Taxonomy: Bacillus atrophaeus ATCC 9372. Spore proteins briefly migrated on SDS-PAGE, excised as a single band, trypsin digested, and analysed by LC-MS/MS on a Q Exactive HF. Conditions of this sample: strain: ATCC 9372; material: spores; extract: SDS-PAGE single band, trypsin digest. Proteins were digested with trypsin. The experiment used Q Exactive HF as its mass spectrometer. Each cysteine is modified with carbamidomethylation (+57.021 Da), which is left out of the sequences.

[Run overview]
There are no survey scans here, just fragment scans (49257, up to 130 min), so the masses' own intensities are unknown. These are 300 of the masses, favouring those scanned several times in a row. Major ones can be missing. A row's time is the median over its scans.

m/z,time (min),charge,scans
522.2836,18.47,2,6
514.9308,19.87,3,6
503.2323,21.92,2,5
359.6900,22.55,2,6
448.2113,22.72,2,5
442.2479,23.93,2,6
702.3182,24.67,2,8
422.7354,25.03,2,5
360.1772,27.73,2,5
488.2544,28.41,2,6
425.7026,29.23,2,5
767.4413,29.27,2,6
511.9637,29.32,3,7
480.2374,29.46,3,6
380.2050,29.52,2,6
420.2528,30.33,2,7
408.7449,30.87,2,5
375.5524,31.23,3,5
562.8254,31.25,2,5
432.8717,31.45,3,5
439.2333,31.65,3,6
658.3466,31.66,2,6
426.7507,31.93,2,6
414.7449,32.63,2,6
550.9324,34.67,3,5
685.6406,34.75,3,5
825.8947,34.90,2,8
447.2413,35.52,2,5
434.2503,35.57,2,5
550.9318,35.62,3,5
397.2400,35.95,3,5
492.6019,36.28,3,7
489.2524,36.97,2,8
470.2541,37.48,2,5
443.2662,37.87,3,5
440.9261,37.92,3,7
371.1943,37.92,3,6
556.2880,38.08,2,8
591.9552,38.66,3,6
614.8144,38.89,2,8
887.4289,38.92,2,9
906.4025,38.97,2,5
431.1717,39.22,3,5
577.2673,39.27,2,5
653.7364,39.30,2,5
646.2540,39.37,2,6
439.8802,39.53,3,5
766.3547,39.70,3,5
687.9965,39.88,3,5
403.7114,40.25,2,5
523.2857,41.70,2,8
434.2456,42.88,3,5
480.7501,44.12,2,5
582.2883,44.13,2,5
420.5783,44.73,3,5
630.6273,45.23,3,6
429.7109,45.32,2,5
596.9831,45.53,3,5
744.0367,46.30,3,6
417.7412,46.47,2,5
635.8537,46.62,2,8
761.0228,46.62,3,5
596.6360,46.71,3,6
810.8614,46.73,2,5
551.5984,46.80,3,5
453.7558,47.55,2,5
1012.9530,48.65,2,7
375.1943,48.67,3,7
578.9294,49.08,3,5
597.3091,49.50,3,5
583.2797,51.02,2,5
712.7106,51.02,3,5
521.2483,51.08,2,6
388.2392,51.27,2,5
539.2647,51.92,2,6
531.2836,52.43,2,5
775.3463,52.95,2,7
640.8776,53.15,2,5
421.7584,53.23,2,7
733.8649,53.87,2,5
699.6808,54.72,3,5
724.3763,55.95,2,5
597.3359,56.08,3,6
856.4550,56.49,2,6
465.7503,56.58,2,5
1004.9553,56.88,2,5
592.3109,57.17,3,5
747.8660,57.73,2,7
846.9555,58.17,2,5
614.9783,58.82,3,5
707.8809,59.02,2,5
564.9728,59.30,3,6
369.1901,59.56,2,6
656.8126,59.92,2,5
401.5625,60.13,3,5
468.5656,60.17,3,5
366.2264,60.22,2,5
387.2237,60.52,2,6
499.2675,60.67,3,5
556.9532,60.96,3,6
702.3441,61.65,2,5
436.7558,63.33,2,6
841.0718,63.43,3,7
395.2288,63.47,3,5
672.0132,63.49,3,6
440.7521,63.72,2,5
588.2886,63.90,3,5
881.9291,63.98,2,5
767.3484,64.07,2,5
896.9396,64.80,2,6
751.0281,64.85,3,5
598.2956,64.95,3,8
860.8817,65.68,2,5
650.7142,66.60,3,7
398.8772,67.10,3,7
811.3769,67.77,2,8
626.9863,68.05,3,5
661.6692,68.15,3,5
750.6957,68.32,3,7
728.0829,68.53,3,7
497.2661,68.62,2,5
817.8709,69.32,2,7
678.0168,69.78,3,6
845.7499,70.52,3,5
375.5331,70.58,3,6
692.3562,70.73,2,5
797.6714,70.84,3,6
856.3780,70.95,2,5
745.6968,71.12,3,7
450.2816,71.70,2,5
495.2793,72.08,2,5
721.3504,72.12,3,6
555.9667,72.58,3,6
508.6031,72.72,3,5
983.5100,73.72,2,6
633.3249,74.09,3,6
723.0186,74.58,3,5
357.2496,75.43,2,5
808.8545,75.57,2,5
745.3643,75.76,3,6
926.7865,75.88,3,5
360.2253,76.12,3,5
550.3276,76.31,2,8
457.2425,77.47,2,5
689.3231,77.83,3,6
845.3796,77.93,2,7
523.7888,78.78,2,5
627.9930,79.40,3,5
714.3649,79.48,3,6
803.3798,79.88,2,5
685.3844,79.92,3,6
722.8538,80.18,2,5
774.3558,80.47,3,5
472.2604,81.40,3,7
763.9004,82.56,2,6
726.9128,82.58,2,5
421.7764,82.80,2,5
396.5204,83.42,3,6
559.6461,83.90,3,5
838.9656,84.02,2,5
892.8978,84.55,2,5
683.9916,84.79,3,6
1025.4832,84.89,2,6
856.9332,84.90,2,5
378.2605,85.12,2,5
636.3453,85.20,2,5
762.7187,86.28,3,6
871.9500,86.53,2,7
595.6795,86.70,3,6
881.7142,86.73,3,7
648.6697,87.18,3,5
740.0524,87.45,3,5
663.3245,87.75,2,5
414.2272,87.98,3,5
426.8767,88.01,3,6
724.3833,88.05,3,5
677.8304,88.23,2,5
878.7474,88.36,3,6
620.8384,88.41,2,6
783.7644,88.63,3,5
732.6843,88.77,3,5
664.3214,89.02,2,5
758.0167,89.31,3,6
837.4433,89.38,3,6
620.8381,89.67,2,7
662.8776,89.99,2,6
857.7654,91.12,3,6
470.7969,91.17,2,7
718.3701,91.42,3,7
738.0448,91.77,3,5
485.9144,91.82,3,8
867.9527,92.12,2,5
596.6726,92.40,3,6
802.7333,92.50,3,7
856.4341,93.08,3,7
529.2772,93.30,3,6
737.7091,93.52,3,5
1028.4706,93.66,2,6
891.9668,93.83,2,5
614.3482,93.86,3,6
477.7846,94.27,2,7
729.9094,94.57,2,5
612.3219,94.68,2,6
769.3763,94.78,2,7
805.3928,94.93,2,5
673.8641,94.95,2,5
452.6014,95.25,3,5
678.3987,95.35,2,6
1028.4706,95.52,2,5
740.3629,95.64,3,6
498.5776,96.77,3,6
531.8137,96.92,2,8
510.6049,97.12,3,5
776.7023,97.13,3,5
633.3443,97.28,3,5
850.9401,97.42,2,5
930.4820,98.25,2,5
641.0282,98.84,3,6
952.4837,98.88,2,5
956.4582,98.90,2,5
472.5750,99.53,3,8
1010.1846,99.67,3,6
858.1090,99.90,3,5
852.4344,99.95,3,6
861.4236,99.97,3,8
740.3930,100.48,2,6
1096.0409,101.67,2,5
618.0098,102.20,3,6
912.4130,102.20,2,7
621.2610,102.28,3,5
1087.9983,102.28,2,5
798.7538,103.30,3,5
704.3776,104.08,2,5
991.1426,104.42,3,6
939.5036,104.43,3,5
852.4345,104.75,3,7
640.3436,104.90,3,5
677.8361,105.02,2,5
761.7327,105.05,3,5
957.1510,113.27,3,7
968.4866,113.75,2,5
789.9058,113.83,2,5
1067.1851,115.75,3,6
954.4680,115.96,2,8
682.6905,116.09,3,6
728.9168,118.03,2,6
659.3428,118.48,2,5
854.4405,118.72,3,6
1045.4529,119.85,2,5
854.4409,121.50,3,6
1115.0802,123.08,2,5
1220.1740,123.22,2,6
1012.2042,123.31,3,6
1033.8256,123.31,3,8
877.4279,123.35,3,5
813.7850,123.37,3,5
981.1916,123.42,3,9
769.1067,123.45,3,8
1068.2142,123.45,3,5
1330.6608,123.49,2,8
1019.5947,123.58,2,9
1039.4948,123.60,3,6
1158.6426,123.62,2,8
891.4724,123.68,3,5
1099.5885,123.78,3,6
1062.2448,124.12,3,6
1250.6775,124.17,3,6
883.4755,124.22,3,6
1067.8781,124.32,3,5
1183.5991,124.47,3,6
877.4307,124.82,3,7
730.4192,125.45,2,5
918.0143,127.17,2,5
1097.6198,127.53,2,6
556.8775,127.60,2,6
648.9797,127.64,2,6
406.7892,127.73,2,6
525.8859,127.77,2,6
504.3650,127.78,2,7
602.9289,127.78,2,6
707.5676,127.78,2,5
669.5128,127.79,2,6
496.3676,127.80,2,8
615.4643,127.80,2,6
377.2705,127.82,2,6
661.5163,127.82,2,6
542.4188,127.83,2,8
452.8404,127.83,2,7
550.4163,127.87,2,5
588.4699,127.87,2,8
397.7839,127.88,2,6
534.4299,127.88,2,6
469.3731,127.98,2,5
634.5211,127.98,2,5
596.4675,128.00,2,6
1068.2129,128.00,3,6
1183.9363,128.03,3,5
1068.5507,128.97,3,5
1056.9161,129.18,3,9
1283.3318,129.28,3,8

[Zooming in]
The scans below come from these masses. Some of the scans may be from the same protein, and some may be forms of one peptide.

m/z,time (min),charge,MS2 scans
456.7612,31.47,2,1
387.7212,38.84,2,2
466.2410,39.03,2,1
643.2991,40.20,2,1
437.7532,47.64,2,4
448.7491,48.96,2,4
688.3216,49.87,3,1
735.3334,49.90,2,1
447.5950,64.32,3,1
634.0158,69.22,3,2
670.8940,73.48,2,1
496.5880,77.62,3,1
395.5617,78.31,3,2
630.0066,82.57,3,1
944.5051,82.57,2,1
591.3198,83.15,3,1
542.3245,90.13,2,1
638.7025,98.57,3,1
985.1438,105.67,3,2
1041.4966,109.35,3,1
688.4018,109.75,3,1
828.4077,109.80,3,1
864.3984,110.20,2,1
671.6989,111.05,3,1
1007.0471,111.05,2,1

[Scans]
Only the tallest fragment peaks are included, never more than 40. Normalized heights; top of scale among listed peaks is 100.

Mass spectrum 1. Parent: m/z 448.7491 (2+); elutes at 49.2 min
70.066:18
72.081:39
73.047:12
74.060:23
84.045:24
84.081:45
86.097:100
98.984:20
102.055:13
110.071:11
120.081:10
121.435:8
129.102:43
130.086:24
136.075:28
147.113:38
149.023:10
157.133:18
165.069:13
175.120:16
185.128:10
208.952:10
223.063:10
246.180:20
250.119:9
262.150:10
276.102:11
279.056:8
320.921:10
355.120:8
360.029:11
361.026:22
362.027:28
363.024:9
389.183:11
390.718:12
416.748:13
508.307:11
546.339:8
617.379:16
Peptide call: not identified

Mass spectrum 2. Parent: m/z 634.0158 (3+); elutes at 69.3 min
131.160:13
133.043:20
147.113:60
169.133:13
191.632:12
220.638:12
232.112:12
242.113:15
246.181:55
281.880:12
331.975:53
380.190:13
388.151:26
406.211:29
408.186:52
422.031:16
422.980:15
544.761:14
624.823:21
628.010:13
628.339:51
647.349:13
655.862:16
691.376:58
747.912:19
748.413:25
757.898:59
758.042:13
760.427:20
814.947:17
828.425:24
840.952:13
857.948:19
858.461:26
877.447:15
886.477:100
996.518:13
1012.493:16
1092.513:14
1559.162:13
Peptide call: KGSLATVRPDDLGAICVK, 99%
Protein: acetyl-CoA C-acyltransferase (BATR1942_14335, A0ABM5M0X5)
Ion assignments: imm(C(cam)) 133.043; y(1) 147.113; y(2) 246.181; y(3) 406.211; p-H2O+++ 628.010; p-NH3+++ 628.339; y(6) 647.349; b(13)++ 655.862; b(14)++ 691.376; b(15)++ 747.912; b(15)++ isotope 748.413; y(14)++ 757.898; y(7) 760.427; y(16)++ 857.948; y(17)++ 886.477

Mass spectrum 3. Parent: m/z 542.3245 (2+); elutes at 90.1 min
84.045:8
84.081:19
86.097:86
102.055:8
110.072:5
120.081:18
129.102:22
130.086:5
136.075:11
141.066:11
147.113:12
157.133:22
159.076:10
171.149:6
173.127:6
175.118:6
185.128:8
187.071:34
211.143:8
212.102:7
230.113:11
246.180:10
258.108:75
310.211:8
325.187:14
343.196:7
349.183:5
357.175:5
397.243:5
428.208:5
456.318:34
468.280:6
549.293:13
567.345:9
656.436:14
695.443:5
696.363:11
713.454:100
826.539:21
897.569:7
Peptide call: ADALGLSPLVK, 99%
Protein: acetyl-CoA C-acyltransferase (BATR1942_14335, A0ABM5M0X5)
Ion assignments: imm(K-NH3) 84.081; imm(L/I) 86.097; y(1)-H2O 129.102; y(1)-NH3 130.086; y(1) 147.113; internal AL-CO 157.133; a(2) 159.076; internal AL 185.128; b(2) 187.071; internal PL 211.143; a(3) 230.113; y(2) 246.180; b(3) 258.108; internal PLV 310.211; internal DALG 357.175; internal SPLV 397.243; y(4) 456.318; y(6) 656.436; y(7)-H2O 695.443; y(7) 713.454; y(8) 826.539; y(9) 897.569

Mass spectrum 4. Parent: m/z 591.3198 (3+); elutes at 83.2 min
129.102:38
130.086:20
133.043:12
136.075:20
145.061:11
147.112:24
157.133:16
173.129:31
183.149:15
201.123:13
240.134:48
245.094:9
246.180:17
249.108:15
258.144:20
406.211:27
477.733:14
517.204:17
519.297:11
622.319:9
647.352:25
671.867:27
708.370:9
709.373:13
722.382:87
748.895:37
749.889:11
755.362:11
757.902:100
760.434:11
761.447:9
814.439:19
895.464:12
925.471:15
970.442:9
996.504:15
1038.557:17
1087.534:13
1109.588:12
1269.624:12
Against scan 2, the neutral mass is about 128.09 Da lighter. Recurring here: scan 2's y(1), y(2), y(3), y(6), y(7) and y(14)++.
Peptide call: GSLATVRPDDLGAICVK, 99%
Protein: acetyl-CoA C-acyltransferase (BATR1942_14335, A0ABM5M0X5)
Ion assignments: y(1)-H2O 129.102; y(1)-NH3 130.086; imm(C(cam)) 133.043; b(2) 145.061; y(1) 147.112; internal SL-CO 173.129; internal SL 201.123; b(3)-H2O 240.134; y(2) 246.180; b(3) 258.144; y(3) 406.211; y(4) 519.297; y(11)++ 622.319; y(6) 647.352; y(12)++ 671.867; y(13)++ 722.382; y(14)-H2O++ 748.895; b(15)-NH3++ 755.362; y(14)++ 757.902; y(7) 760.434; y(15)++ 814.439; y(10) 1087.534

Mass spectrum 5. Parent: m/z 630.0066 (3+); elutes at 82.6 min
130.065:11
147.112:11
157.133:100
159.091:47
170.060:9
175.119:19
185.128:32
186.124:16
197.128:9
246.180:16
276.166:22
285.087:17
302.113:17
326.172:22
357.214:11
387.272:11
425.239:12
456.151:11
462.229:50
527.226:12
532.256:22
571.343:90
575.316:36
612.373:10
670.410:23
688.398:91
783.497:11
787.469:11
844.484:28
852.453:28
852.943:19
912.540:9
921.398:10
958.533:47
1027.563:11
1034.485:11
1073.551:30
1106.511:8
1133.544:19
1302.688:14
Peptide call: AISEGKFQDEIVPVEVK, 99%
Protein: acetyl-CoA C-acyltransferase (BATR1942_14335, A0ABM5M0X5)
Ion assignments: y(1) 147.112; a(2) 157.133; b(2) 185.128; y(2) 246.180; internal PVE 326.172; y(3)-H2O 357.214; internal VPVE 425.239; y(5) 571.343; y(6) 670.410; y(7) 783.497; y(8) 912.540; y(9) 1027.563; y(11) 1302.688
Further peaks fit a co-eluting peptide: WDNGVLIGETR (2+), giving y(1) 175.119; y(2) 276.166; b(2) 302.113; y(4) 462.229; y(5) 575.316; y(6) 688.398; y(7) 787.469; y(8) 844.484; y(9) 958.533; y(10) 1073.551

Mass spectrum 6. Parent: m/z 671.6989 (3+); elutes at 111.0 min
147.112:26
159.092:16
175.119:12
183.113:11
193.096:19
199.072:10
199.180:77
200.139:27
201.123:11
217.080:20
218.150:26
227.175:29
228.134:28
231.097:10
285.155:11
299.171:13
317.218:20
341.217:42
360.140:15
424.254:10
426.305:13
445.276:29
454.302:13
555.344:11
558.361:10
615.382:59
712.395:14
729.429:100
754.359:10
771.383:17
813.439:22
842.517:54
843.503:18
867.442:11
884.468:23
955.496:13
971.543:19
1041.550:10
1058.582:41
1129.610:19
Peptide call: LINITEEAASELNGIQVAK, 99%
Protein: 5'-methylthioadenosine/S-adenosylhomocysteine nucleosidase (mtnN, A0ABM5LZJ8)
Ion assignments: y(1) 147.112; internal SE-H2O 199.072; a(2) 199.180; y(2)-H2O 200.139; y(2)-NH3 201.123; internal SE 217.080; y(2) 218.150; b(2) 227.175; internal IN 228.134; internal TE 231.097; internal LNG 285.155; internal GIQ 299.171; y(3) 317.218; b(3) 341.217; internal TEE 360.140; a(4) 426.305; y(4) 445.276; b(4) 454.302; b(5) 555.344; y(5) 558.361; y(6) 615.382; y(7)-NH3 712.395; y(7) 729.429; y(15)-H2O++ 771.383; b(7) 813.439; y(8) 842.517; b(8)-NH3 867.442; b(8) 884.468; b(9) 955.496; y(9) 971.543; y(10)-NH3 1041.550; y(10) 1058.582; y(11) 1129.610

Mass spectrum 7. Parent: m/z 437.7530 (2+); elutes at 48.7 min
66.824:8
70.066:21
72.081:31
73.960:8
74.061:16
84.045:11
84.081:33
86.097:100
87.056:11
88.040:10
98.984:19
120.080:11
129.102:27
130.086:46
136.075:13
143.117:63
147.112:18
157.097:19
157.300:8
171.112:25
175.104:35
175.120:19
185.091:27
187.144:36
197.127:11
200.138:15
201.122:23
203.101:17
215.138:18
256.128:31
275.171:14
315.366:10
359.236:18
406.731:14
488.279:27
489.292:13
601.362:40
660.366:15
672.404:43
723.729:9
Peptide call: TTALEIAR, 99%
Protein: Cysteine synthase (BATR1942_12790, A0ABM5LZY1)
Ion assignments: a(1) 74.061; imm(E-H2O) 84.045; imm(L/I) 86.097; a(2) 175.104; y(1) 175.120; b(2)-H2O 185.091; b(2) 203.101; b(3)-H2O 256.128; y(3) 359.236; y(4) 488.279; y(5) 601.362; y(6) 672.404

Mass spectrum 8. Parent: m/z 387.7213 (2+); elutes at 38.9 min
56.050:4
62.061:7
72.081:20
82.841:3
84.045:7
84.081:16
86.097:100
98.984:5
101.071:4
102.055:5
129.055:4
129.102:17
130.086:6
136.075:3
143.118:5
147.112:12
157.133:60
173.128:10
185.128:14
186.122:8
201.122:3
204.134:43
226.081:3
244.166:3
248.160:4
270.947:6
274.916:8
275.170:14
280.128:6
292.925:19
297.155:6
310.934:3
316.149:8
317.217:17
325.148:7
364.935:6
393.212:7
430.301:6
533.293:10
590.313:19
Peptide call: ALSDIAGK, 99%
Protein: 5'-methylthioadenosine/S-adenosylhomocysteine nucleosidase (mtnN, A0ABM5LZJ8)
Ion assignments: imm(K-NH3) 84.081; imm(L/I) 86.097; y(1)-H2O 129.102; y(1)-NH3 130.086; y(1) 147.112; a(2) 157.133; internal LS-CO 173.128; b(2) 185.128; y(2)-H2O 186.122; internal LS 201.122; y(2) 204.134; a(3) 244.166; y(3) 275.170; internal LSD 316.149; y(6) 590.313

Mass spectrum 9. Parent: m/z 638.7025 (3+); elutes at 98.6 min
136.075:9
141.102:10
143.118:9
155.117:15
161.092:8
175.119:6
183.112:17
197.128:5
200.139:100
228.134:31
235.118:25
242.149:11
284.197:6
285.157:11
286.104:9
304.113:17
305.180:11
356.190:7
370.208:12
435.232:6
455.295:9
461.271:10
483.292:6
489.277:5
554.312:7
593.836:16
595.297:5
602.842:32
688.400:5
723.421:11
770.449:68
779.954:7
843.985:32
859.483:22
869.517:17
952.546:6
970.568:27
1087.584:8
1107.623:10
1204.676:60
Peptide call: NIGALAGLPHTVPAITVNR, 99%
Protein: acetyl-CoA C-acyltransferase (BATR1942_14335, A0ABM5M0X5)
Ion assignments: y(1) 175.119; internal VP 197.128; a(2) 200.139; b(2) 228.134; internal PH 235.118; internal IGA 242.149; b(3) 285.157; b(4) 356.190; internal PHTV 435.232; y(4) 489.277; y(10)++ 554.312; y(11)-H2O++ 593.836; y(11)++ 602.842; y(7) 770.449; y(15)++ 779.954; y(17)++ 843.985; y(8) 869.517; y(9)-H2O 952.546; y(9) 970.568; y(10) 1107.623; y(11) 1204.676
Further peaks fit a co-eluting peptide: TSDLGDLIGVTGK (2+), giving b(3) 304.113; y(3) 305.180; y(5) 461.271; y(9) 859.483

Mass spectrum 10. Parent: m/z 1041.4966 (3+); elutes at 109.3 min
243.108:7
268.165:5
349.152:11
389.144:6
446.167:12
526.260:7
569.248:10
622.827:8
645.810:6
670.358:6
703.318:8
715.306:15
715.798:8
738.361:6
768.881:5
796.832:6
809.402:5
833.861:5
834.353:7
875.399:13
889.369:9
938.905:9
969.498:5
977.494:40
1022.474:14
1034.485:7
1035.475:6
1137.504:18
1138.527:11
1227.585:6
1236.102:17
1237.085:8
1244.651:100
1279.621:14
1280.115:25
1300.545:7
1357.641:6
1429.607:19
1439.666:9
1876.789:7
Peptide call: HHDVDVTAFDYEYGQVPGLPAAYLADEK selected as M+2, 90%
Protein: 5'-methylthioadenosine/S-adenosylhomocysteine nucleosidase (mtnN, A0ABM5LZJ8)
Ion assignments: internal PGL 268.165; internal YGQ 349.152; b(10)++ 569.248; y(12)++ 622.827; b(6) 703.318; b(12)++ 715.306; y(6) 738.361; b(13)++ 796.832; y(7) 809.402; b(8) 875.399; b(15)++ 889.369; b(16)++ 938.905; y(9) 977.494; b(9) 1022.474; b(10) 1137.504; y(12) 1244.651; b(11) 1300.545; y(25)-NH3++ 1357.641; b(12) 1429.607; b(16) 1876.789

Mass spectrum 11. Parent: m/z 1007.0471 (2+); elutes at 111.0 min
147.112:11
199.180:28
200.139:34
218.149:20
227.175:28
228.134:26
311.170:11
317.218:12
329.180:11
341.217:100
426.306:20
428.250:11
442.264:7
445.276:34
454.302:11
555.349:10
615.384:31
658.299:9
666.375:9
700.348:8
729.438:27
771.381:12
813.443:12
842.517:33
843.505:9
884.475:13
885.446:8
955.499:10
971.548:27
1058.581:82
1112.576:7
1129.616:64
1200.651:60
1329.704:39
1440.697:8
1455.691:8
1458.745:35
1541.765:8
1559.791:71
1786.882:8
Same neutral mass as scan 6, in a different charge state and at about the same time. Recurring here: scan 6's y(2), y(3), y(4), y(6), y(8), y(9), y(10) and y(11).
Peptide call: LINITEEAASELNGIQVAK, 99%
Protein: 5'-methylthioadenosine/S-adenosylhomocysteine nucleosidase (mtnN, A0ABM5LZJ8)
Ion assignments: y(1) 147.112; a(2) 199.180; y(2)-H2O 200.139; y(2) 218.149; b(2) 227.175; internal IN 228.134; internal NIT-H2O 311.170; y(3) 317.218; internal NIT 329.180; b(3) 341.217; a(4) 426.306; y(4)-NH3 428.250; internal INIT 442.264; y(4) 445.276; b(4) 454.302; b(5) 555.349; y(6) 615.384; b(6)-H2O 666.375; b(7) 813.443; y(8) 842.517; b(8) 884.475; y(17)-NH3++ 885.446; b(9) 955.499; y(9) 971.548; y(10) 1058.581; y(11) 1129.616; y(12) 1200.651; y(13) 1329.704; y(14) 1458.745; y(15)-H2O 1541.765; y(15) 1559.791

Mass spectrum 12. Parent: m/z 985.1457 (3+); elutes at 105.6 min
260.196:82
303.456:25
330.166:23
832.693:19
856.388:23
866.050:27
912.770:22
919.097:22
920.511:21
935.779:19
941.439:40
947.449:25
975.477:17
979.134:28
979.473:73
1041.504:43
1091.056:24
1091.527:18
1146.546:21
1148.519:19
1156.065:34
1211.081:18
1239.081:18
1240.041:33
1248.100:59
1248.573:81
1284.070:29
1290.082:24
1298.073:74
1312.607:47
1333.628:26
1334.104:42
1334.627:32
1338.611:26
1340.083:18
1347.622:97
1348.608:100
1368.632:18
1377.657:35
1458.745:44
Peptide call: none found

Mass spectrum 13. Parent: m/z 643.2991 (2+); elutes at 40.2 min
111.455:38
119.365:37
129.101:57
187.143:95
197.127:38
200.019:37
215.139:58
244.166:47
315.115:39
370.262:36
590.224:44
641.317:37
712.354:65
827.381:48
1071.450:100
Peptide call: ITDEDAYTTTR, 90%
Protein: Cysteine synthase (BATR1942_12790, A0ABM5LZY1)
Ion assignments: a(2) 187.143; b(2)-H2O 197.127; b(2) 215.139; y(5) 641.317; y(6) 712.354; y(7) 827.381; y(9) 1071.450

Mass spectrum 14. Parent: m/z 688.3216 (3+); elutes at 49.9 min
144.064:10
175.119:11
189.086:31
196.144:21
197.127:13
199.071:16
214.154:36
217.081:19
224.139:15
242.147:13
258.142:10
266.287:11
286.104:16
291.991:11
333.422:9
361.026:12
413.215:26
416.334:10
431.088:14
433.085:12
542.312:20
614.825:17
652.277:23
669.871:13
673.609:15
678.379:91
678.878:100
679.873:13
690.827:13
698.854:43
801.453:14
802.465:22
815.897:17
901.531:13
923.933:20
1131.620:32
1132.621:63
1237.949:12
Peptide call: DTSESFPACKNDIHSLNK, 60%
Protein: RapK (BATR1942_00975, A0ABM5LTI6), if the peptide is right
Ion assignments: a(2) 189.086; b(2)-H2O 199.071; b(2) 217.081; b(3)-H2O 286.104; y(12)++ 698.854; y(14)++ 815.897; y(16)++ 923.933

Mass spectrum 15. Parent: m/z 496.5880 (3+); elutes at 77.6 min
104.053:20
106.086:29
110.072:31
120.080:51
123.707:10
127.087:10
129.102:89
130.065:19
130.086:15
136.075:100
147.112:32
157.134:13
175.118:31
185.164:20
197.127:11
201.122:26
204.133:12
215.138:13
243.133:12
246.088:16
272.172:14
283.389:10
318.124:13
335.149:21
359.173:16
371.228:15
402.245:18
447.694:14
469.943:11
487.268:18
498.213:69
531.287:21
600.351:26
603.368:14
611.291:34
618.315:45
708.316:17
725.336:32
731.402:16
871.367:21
Peptide call: KINMIYNLYCR, 99%
Protein: RapK (BATR1942_00975, A0ABM5LTI6)
Ion assignments: imm(M) 104.053; imm(Y) 136.075; y(1) 175.118; internal NM 246.088; y(2)-NH3 318.124; y(2) 335.149; internal INM 359.173; b(4) 487.268; y(3) 498.213; b(5) 600.351; y(4) 611.291; y(5)-NH3 708.316; y(5) 725.336; y(6)-NH3 871.367

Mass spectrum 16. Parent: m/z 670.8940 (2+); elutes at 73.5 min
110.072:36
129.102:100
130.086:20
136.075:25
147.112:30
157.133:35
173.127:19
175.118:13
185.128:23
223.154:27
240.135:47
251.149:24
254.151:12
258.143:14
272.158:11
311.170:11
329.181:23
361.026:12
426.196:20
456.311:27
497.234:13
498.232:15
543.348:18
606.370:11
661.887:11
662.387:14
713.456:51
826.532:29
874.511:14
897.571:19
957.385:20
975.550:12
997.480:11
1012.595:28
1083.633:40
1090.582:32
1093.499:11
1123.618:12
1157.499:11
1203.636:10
Against scan 3, this peptide measures about 257.14 Da heavier. Shared peaks include scan 3's y(1), y(4), y(7), y(8) and y(9).
Peptide call: EKADALGLSPLVK, 99%
Protein: acetyl-CoA C-acyltransferase (BATR1942_14335, A0ABM5M0X5)
Ion assignments: y(1)-H2O 129.102; y(1)-NH3 130.086; y(1) 147.112; internal AL-CO 157.133; internal AL 185.128; b(2)-H2O 240.135; b(2) 258.143; b(3)-H2O 311.170; b(3) 329.181; b(4)-H2O 426.196; y(4) 456.311; b(5)-H2O 497.234; y(5) 543.348; y(12)++ 606.370; p-H2O++ 661.887; p-H2O++ isotope 662.387; y(7) 713.456; y(8) 826.532; y(9) 897.571; y(10) 1012.595; y(11) 1083.633

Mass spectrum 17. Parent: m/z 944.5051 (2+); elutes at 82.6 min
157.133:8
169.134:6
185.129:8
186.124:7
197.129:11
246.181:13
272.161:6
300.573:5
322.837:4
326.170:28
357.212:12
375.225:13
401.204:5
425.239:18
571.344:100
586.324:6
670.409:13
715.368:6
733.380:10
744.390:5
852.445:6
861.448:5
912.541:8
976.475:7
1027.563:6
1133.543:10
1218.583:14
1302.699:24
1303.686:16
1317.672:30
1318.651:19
The same neutral mass as scan 5, at another charge and at about the same time. The peaks in common include scan 5's b(2), y(2), y(5), y(6), y(8), y(9) and y(11).
Peptide call: AISEGKFQDEIVPVEVK, 99%
Protein: acetyl-CoA C-acyltransferase (BATR1942_14335, A0ABM5M0X5)
Ion assignments: a(2) 157.133; internal VP-CO 169.134; b(2) 185.129; internal GK 186.124; internal VP 197.129; y(2) 246.181; b(3) 272.161; internal PVE 326.170; y(3)-H2O 357.212; y(3) 375.225; b(4) 401.204; internal VPVE 425.239; y(5) 571.344; b(6) 586.324; y(6) 670.409; b(7)-H2O 715.368; b(7) 733.380; y(15)++ 852.445; b(8) 861.448; y(8) 912.541; b(9) 976.475; y(9) 1027.563; y(11) 1302.699; b(12) 1317.672

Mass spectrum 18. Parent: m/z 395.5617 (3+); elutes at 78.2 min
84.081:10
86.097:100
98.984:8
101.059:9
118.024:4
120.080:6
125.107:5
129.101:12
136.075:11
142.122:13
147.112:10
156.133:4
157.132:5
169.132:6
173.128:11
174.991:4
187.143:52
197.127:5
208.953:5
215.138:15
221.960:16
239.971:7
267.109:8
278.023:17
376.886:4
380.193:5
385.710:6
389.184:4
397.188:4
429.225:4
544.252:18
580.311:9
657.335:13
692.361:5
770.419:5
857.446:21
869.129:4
Peptide call: LTLSLIHEMK, 99%
Protein: acetyl-CoA C-acyltransferase (BATR1942_14335, A0ABM5M0X5)
Ion assignments: imm(K-NH3) 84.081; imm(L/I) 86.097; y(1)-H2O 129.101; y(1) 147.112; a(2) 187.143; b(2)-H2O 197.127; b(2) 215.138; internal HE 267.109; internal IHE 380.193; y(6)++ 385.710; y(3)-H2O 389.184; y(7)++ 429.225; y(4) 544.252; y(5) 657.335; y(6) 770.419; y(7) 857.446

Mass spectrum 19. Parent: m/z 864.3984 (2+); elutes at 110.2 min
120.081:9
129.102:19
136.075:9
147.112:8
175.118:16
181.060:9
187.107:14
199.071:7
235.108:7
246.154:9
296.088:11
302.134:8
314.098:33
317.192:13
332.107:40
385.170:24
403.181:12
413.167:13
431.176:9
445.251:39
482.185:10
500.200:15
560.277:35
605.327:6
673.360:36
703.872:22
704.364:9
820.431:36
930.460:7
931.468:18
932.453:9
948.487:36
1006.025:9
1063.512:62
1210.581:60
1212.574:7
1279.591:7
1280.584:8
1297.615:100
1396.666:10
Peptide call: ESDVSFDQFLDQAAR, 99%
Protein: 5'-methylthioadenosine/S-adenosylhomocysteine nucleosidase (mtnN, A0ABM5LZJ8)
Ion assignments: imm(F) 120.081; y(1) 175.118; internal VS 187.107; b(2)-H2O 199.071; internal SF 235.108; y(2) 246.154; internal SDV 302.134; b(3)-H2O 314.098; y(3) 317.192; b(3) 332.107; a(4) 403.181; b(4)-H2O 413.167; b(4) 431.176; y(4) 445.251; b(5)-H2O 500.200; y(5) 560.277; y(6) 673.360; y(7) 820.431; y(8)-NH3 931.468; y(8) 948.487; y(9) 1063.512; y(10) 1210.581; y(11)-H2O 1279.591; y(11)-NH3 1280.584; y(11) 1297.615

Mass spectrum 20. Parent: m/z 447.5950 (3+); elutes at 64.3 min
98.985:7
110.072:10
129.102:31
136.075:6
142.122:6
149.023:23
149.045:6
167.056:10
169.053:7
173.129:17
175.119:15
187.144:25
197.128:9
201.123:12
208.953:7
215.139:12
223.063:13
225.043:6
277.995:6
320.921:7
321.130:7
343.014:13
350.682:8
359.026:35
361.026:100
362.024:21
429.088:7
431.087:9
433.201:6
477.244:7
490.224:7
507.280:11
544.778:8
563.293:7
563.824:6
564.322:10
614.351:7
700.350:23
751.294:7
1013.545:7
Relative to scan 18, the neutral mass is about 156.10 Da heavier. Shared peaks include scan 18's b(2). Moved by the same mass, divided by the ion's charge: scan 18's y(4) to 700.350 (y(5) here), y(7) to 1013.545 (y(8) here), y(7)++ to 507.280 (y(8)++ here).
Peptide call: LTLSLIHEMKR, 99%
Protein: acetyl-CoA C-acyltransferase (BATR1942_14335, A0ABM5M0X5)
Ion assignments: imm(H) 110.072; y(1) 175.119; a(2) 187.144; b(2)-H2O 197.128; b(2) 215.139; y(5)++ 350.682; y(8)++ 507.280; y(4) 563.293; y(9)++ 563.824; y(10)++ 614.351; y(5) 700.350; y(8) 1013.545

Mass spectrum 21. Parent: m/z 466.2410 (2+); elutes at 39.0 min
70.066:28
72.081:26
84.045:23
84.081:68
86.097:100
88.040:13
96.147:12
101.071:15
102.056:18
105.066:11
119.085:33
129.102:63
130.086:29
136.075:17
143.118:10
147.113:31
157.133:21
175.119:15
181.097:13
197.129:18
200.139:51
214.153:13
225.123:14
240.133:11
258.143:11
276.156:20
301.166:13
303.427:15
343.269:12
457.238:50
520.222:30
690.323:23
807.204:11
Peptide call: QLGIDEEK, 90%
Protein: acetyl-CoA C-acyltransferase (BATR1942_14335, A0ABM5M0X5)
Ion assignments: imm(E-H2O) 84.045; imm(K-NH3) 84.081; imm(L/I) 86.097; imm(D) 88.040; a(1) 101.071; imm(E) 102.056; y(1)-H2O 129.102; y(1)-NH3 130.086; y(1) 147.113; a(2) 214.153; b(2)-NH3 225.123; y(2)-H2O 258.143; y(2) 276.156; p-H2O++ 457.238; y(4) 520.222; y(6) 690.323

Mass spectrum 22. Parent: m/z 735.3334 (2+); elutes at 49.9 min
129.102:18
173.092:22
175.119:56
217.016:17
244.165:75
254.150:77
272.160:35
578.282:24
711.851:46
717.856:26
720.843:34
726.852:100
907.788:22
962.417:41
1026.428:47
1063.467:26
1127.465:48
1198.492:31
Peptide call: GTIATGDSFM[+15.9949]NDPK, 90%
Protein: 5'-methylthioadenosine/S-adenosylhomocysteine nucleosidase (mtnN, A0ABM5LZJ8)
Ion assignments: y(1)-H2O 129.102; internal AT 173.092; y(2) 244.165; b(3)-H2O 254.150; b(3) 272.160; y(9)-CH4SO 962.417; y(10)-CH4SO 1063.467; y(10) 1127.465; y(11) 1198.492

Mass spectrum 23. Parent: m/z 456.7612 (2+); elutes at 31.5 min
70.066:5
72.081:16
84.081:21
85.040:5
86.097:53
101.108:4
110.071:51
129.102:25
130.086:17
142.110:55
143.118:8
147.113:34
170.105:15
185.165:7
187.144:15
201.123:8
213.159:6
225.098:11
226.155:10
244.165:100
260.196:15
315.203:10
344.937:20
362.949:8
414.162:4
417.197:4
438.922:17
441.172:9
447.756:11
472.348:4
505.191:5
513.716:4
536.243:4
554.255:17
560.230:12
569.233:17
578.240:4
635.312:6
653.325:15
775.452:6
Peptide call: HSTDLVLK, 99%
Protein: 5'-methylthioadenosine/S-adenosylhomocysteine nucleosidase (mtnN, A0ABM5LZJ8)
Ion assignments: imm(V) 72.081; imm(K-NH3) 84.081; imm(L/I) 86.097; imm(K) 101.108; imm(H) 110.071; y(1)-H2O 129.102; y(1)-NH3 130.086; y(1) 147.113; internal LV-CO 185.165; internal LV 213.159; b(2) 225.098; y(2) 260.196; internal STDL 417.197; b(4) 441.172; p-H2O++ 447.756; y(4) 472.348; b(5)-H2O 536.243; b(5) 554.255; b(6)-H2O 635.312; b(6) 653.325; y(7) 775.452

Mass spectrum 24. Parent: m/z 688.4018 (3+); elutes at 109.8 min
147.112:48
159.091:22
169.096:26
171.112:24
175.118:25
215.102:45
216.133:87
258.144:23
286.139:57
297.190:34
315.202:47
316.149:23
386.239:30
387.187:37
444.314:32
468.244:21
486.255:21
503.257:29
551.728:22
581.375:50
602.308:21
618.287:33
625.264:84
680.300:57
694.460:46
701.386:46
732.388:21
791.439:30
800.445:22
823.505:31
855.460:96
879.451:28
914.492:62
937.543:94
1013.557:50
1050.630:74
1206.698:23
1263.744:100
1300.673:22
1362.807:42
Peptide call: SKVASEVVGGVLNELHLAIK, 99%
Protein: RapK (BATR1942_00975, A0ABM5LTI6)
Ion assignments: y(1) 147.112; internal VA 171.112; b(2) 216.133; internal VAS 258.144; b(3)-H2O 297.190; b(3) 315.202; internal SEV 316.149; b(4) 386.239; internal VASE 387.187; y(4) 444.314; y(5) 581.375; b(6) 602.308; y(6) 694.460; b(7) 701.386; b(8) 800.445; y(7) 823.505; b(10) 914.492; y(8) 937.543; b(11) 1013.557; y(9) 1050.630; y(12) 1263.744; y(13) 1362.807

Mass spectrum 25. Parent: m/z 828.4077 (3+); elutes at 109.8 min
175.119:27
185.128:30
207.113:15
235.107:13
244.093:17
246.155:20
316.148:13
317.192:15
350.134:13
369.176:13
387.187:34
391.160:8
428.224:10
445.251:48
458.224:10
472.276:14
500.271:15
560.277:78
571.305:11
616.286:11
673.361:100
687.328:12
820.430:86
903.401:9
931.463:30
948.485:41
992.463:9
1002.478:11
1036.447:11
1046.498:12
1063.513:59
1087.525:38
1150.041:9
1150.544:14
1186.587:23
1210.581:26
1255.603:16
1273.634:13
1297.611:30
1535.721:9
Relative to scan 19, this peptide measures about 755.42 Da heavier. Recurring here: scan 19's y(4), y(5), y(6), y(7), y(8), y(9), y(10) and y(11). Shifted by that mass: scan 19's b(3) to 1087.525 (b(11) here), b(4) to 1186.587 (b(12) here).
Peptide call: ALSDIAGKESDVSFDQFLDQAAR, 99%
Protein: 5'-methylthioadenosine/S-adenosylhomocysteine nucleosidase (mtnN, A0ABM5LZJ8)
Ion assignments: y(1) 175.119; b(2) 185.128; internal SF-CO 207.113; internal SF 235.107; internal DQ 244.093; y(2) 246.155; internal LSD 316.148; y(3) 317.192; internal SFD 350.134; b(4)-H2O 369.176; b(4) 387.187; internal FDQ 391.160; y(4)-NH3 428.224; y(4) 445.251; a(5) 472.276; b(5) 500.271; y(5) 560.277; b(6) 571.305; y(6) 673.361; y(7) 820.430; y(8)-NH3 931.463; y(8) 948.485; y(18)++ 992.463; y(9) 1063.513; b(11) 1087.525; y(21)++ 1150.041; y(21)++ isotope 1150.544; b(12) 1186.587; y(10) 1210.581; b(13)-H2O 1255.603; b(13) 1273.634; y(11) 1297.611; b(15) 1535.721

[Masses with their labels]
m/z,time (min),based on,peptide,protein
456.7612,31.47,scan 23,HSTDLVLK,mtnN
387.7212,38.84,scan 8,ALSDIAGK,mtnN
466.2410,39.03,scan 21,QLGIDEEK,acetyl-CoA C-acyltransferase (A0ABM5M0X5)
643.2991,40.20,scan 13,ITDEDAYTTTR,Cysteine synthase (A0ABM5LZY1)
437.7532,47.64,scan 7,TTALEIAR,Cysteine synthase (A0ABM5LZY1)
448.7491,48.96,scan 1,unknown,-
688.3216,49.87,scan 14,DTSESFPACKNDIHSLNK (uncertain),"RapK (A0ABM5LTI6), if the peptide is right"
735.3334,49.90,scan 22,GTIATGDSFM[+15.9949]NDPK,mtnN
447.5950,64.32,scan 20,LTLSLIHEMKR,acetyl-CoA C-acyltransferase (A0ABM5M0X5)
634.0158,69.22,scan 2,KGSLATVRPDDLGAICVK,acetyl-CoA C-acyltransferase (A0ABM5M0X5)
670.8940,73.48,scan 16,EKADALGLSPLVK,acetyl-CoA C-acyltransferase (A0ABM5M0X5)
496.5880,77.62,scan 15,KINMIYNLYCR,RapK (A0ABM5LTI6)
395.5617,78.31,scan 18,LTLSLIHEMK,acetyl-CoA C-acyltransferase (A0ABM5M0X5)
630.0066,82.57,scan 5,AISEGKFQDEIVPVEVK,acetyl-CoA C-acyltransferase (A0ABM5M0X5)
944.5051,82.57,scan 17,AISEGKFQDEIVPVEVK,acetyl-CoA C-acyltransferase (A0ABM5M0X5)
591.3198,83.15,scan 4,GSLATVRPDDLGAICVK,acetyl-CoA C-acyltransferase (A0ABM5M0X5)
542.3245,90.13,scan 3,ADALGLSPLVK,acetyl-CoA C-acyltransferase (A0ABM5M0X5)
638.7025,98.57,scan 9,NIGALAGLPHTVPAITVNR,acetyl-CoA C-acyltransferase (A0ABM5M0X5)
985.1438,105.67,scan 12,unknown,-
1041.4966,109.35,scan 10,HHDVDVTAFDYEYGQVPGLPAAYLADEK selected as M+2,mtnN
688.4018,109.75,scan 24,SKVASEVVGGVLNELHLAIK,RapK (A0ABM5LTI6)
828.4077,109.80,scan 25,ALSDIAGKESDVSFDQFLDQAAR,mtnN
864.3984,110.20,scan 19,ESDVSFDQFLDQAAR,mtnN
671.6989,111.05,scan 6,LINITEEAASELNGIQVAK,mtnN
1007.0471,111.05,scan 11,LINITEEAASELNGIQVAK,mtnN

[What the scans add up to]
- Scans 2, 3, 4, 5, 9, 16, 17, 18, 20 and 21: 9 peptides of acetyl-CoA C-acyltransferase (BATR1942_14335, A0ABM5M0X5). These scans cover residues 19-36, 70-88, 179-195, 261-273, 328-335 and 356-366 of its 391 residues.
- Scans 6, 8, 10, 11, 19, 22, 23 and 25: 7 peptides of 5'-methylthioadenosine/S-adenosylhomocysteine nucleosidase (mtnN, A0ABM5LZJ8). These scans cover residues 97-157 and 195-225 of its 231 residues.
- Scans 7 and 13: 2 peptides of Cysteine synthase (BATR1942_12790, A0ABM5LZY1). These scans cover residues 157-164 and 246-256 of its 311 residues.
- Scans 15 and 24: 2 peptides of RapK (BATR1942_00975, A0ABM5LTI6). These scans cover residues 2-21 and 295-305 of its 371 residues. Scan 14 may belong here too.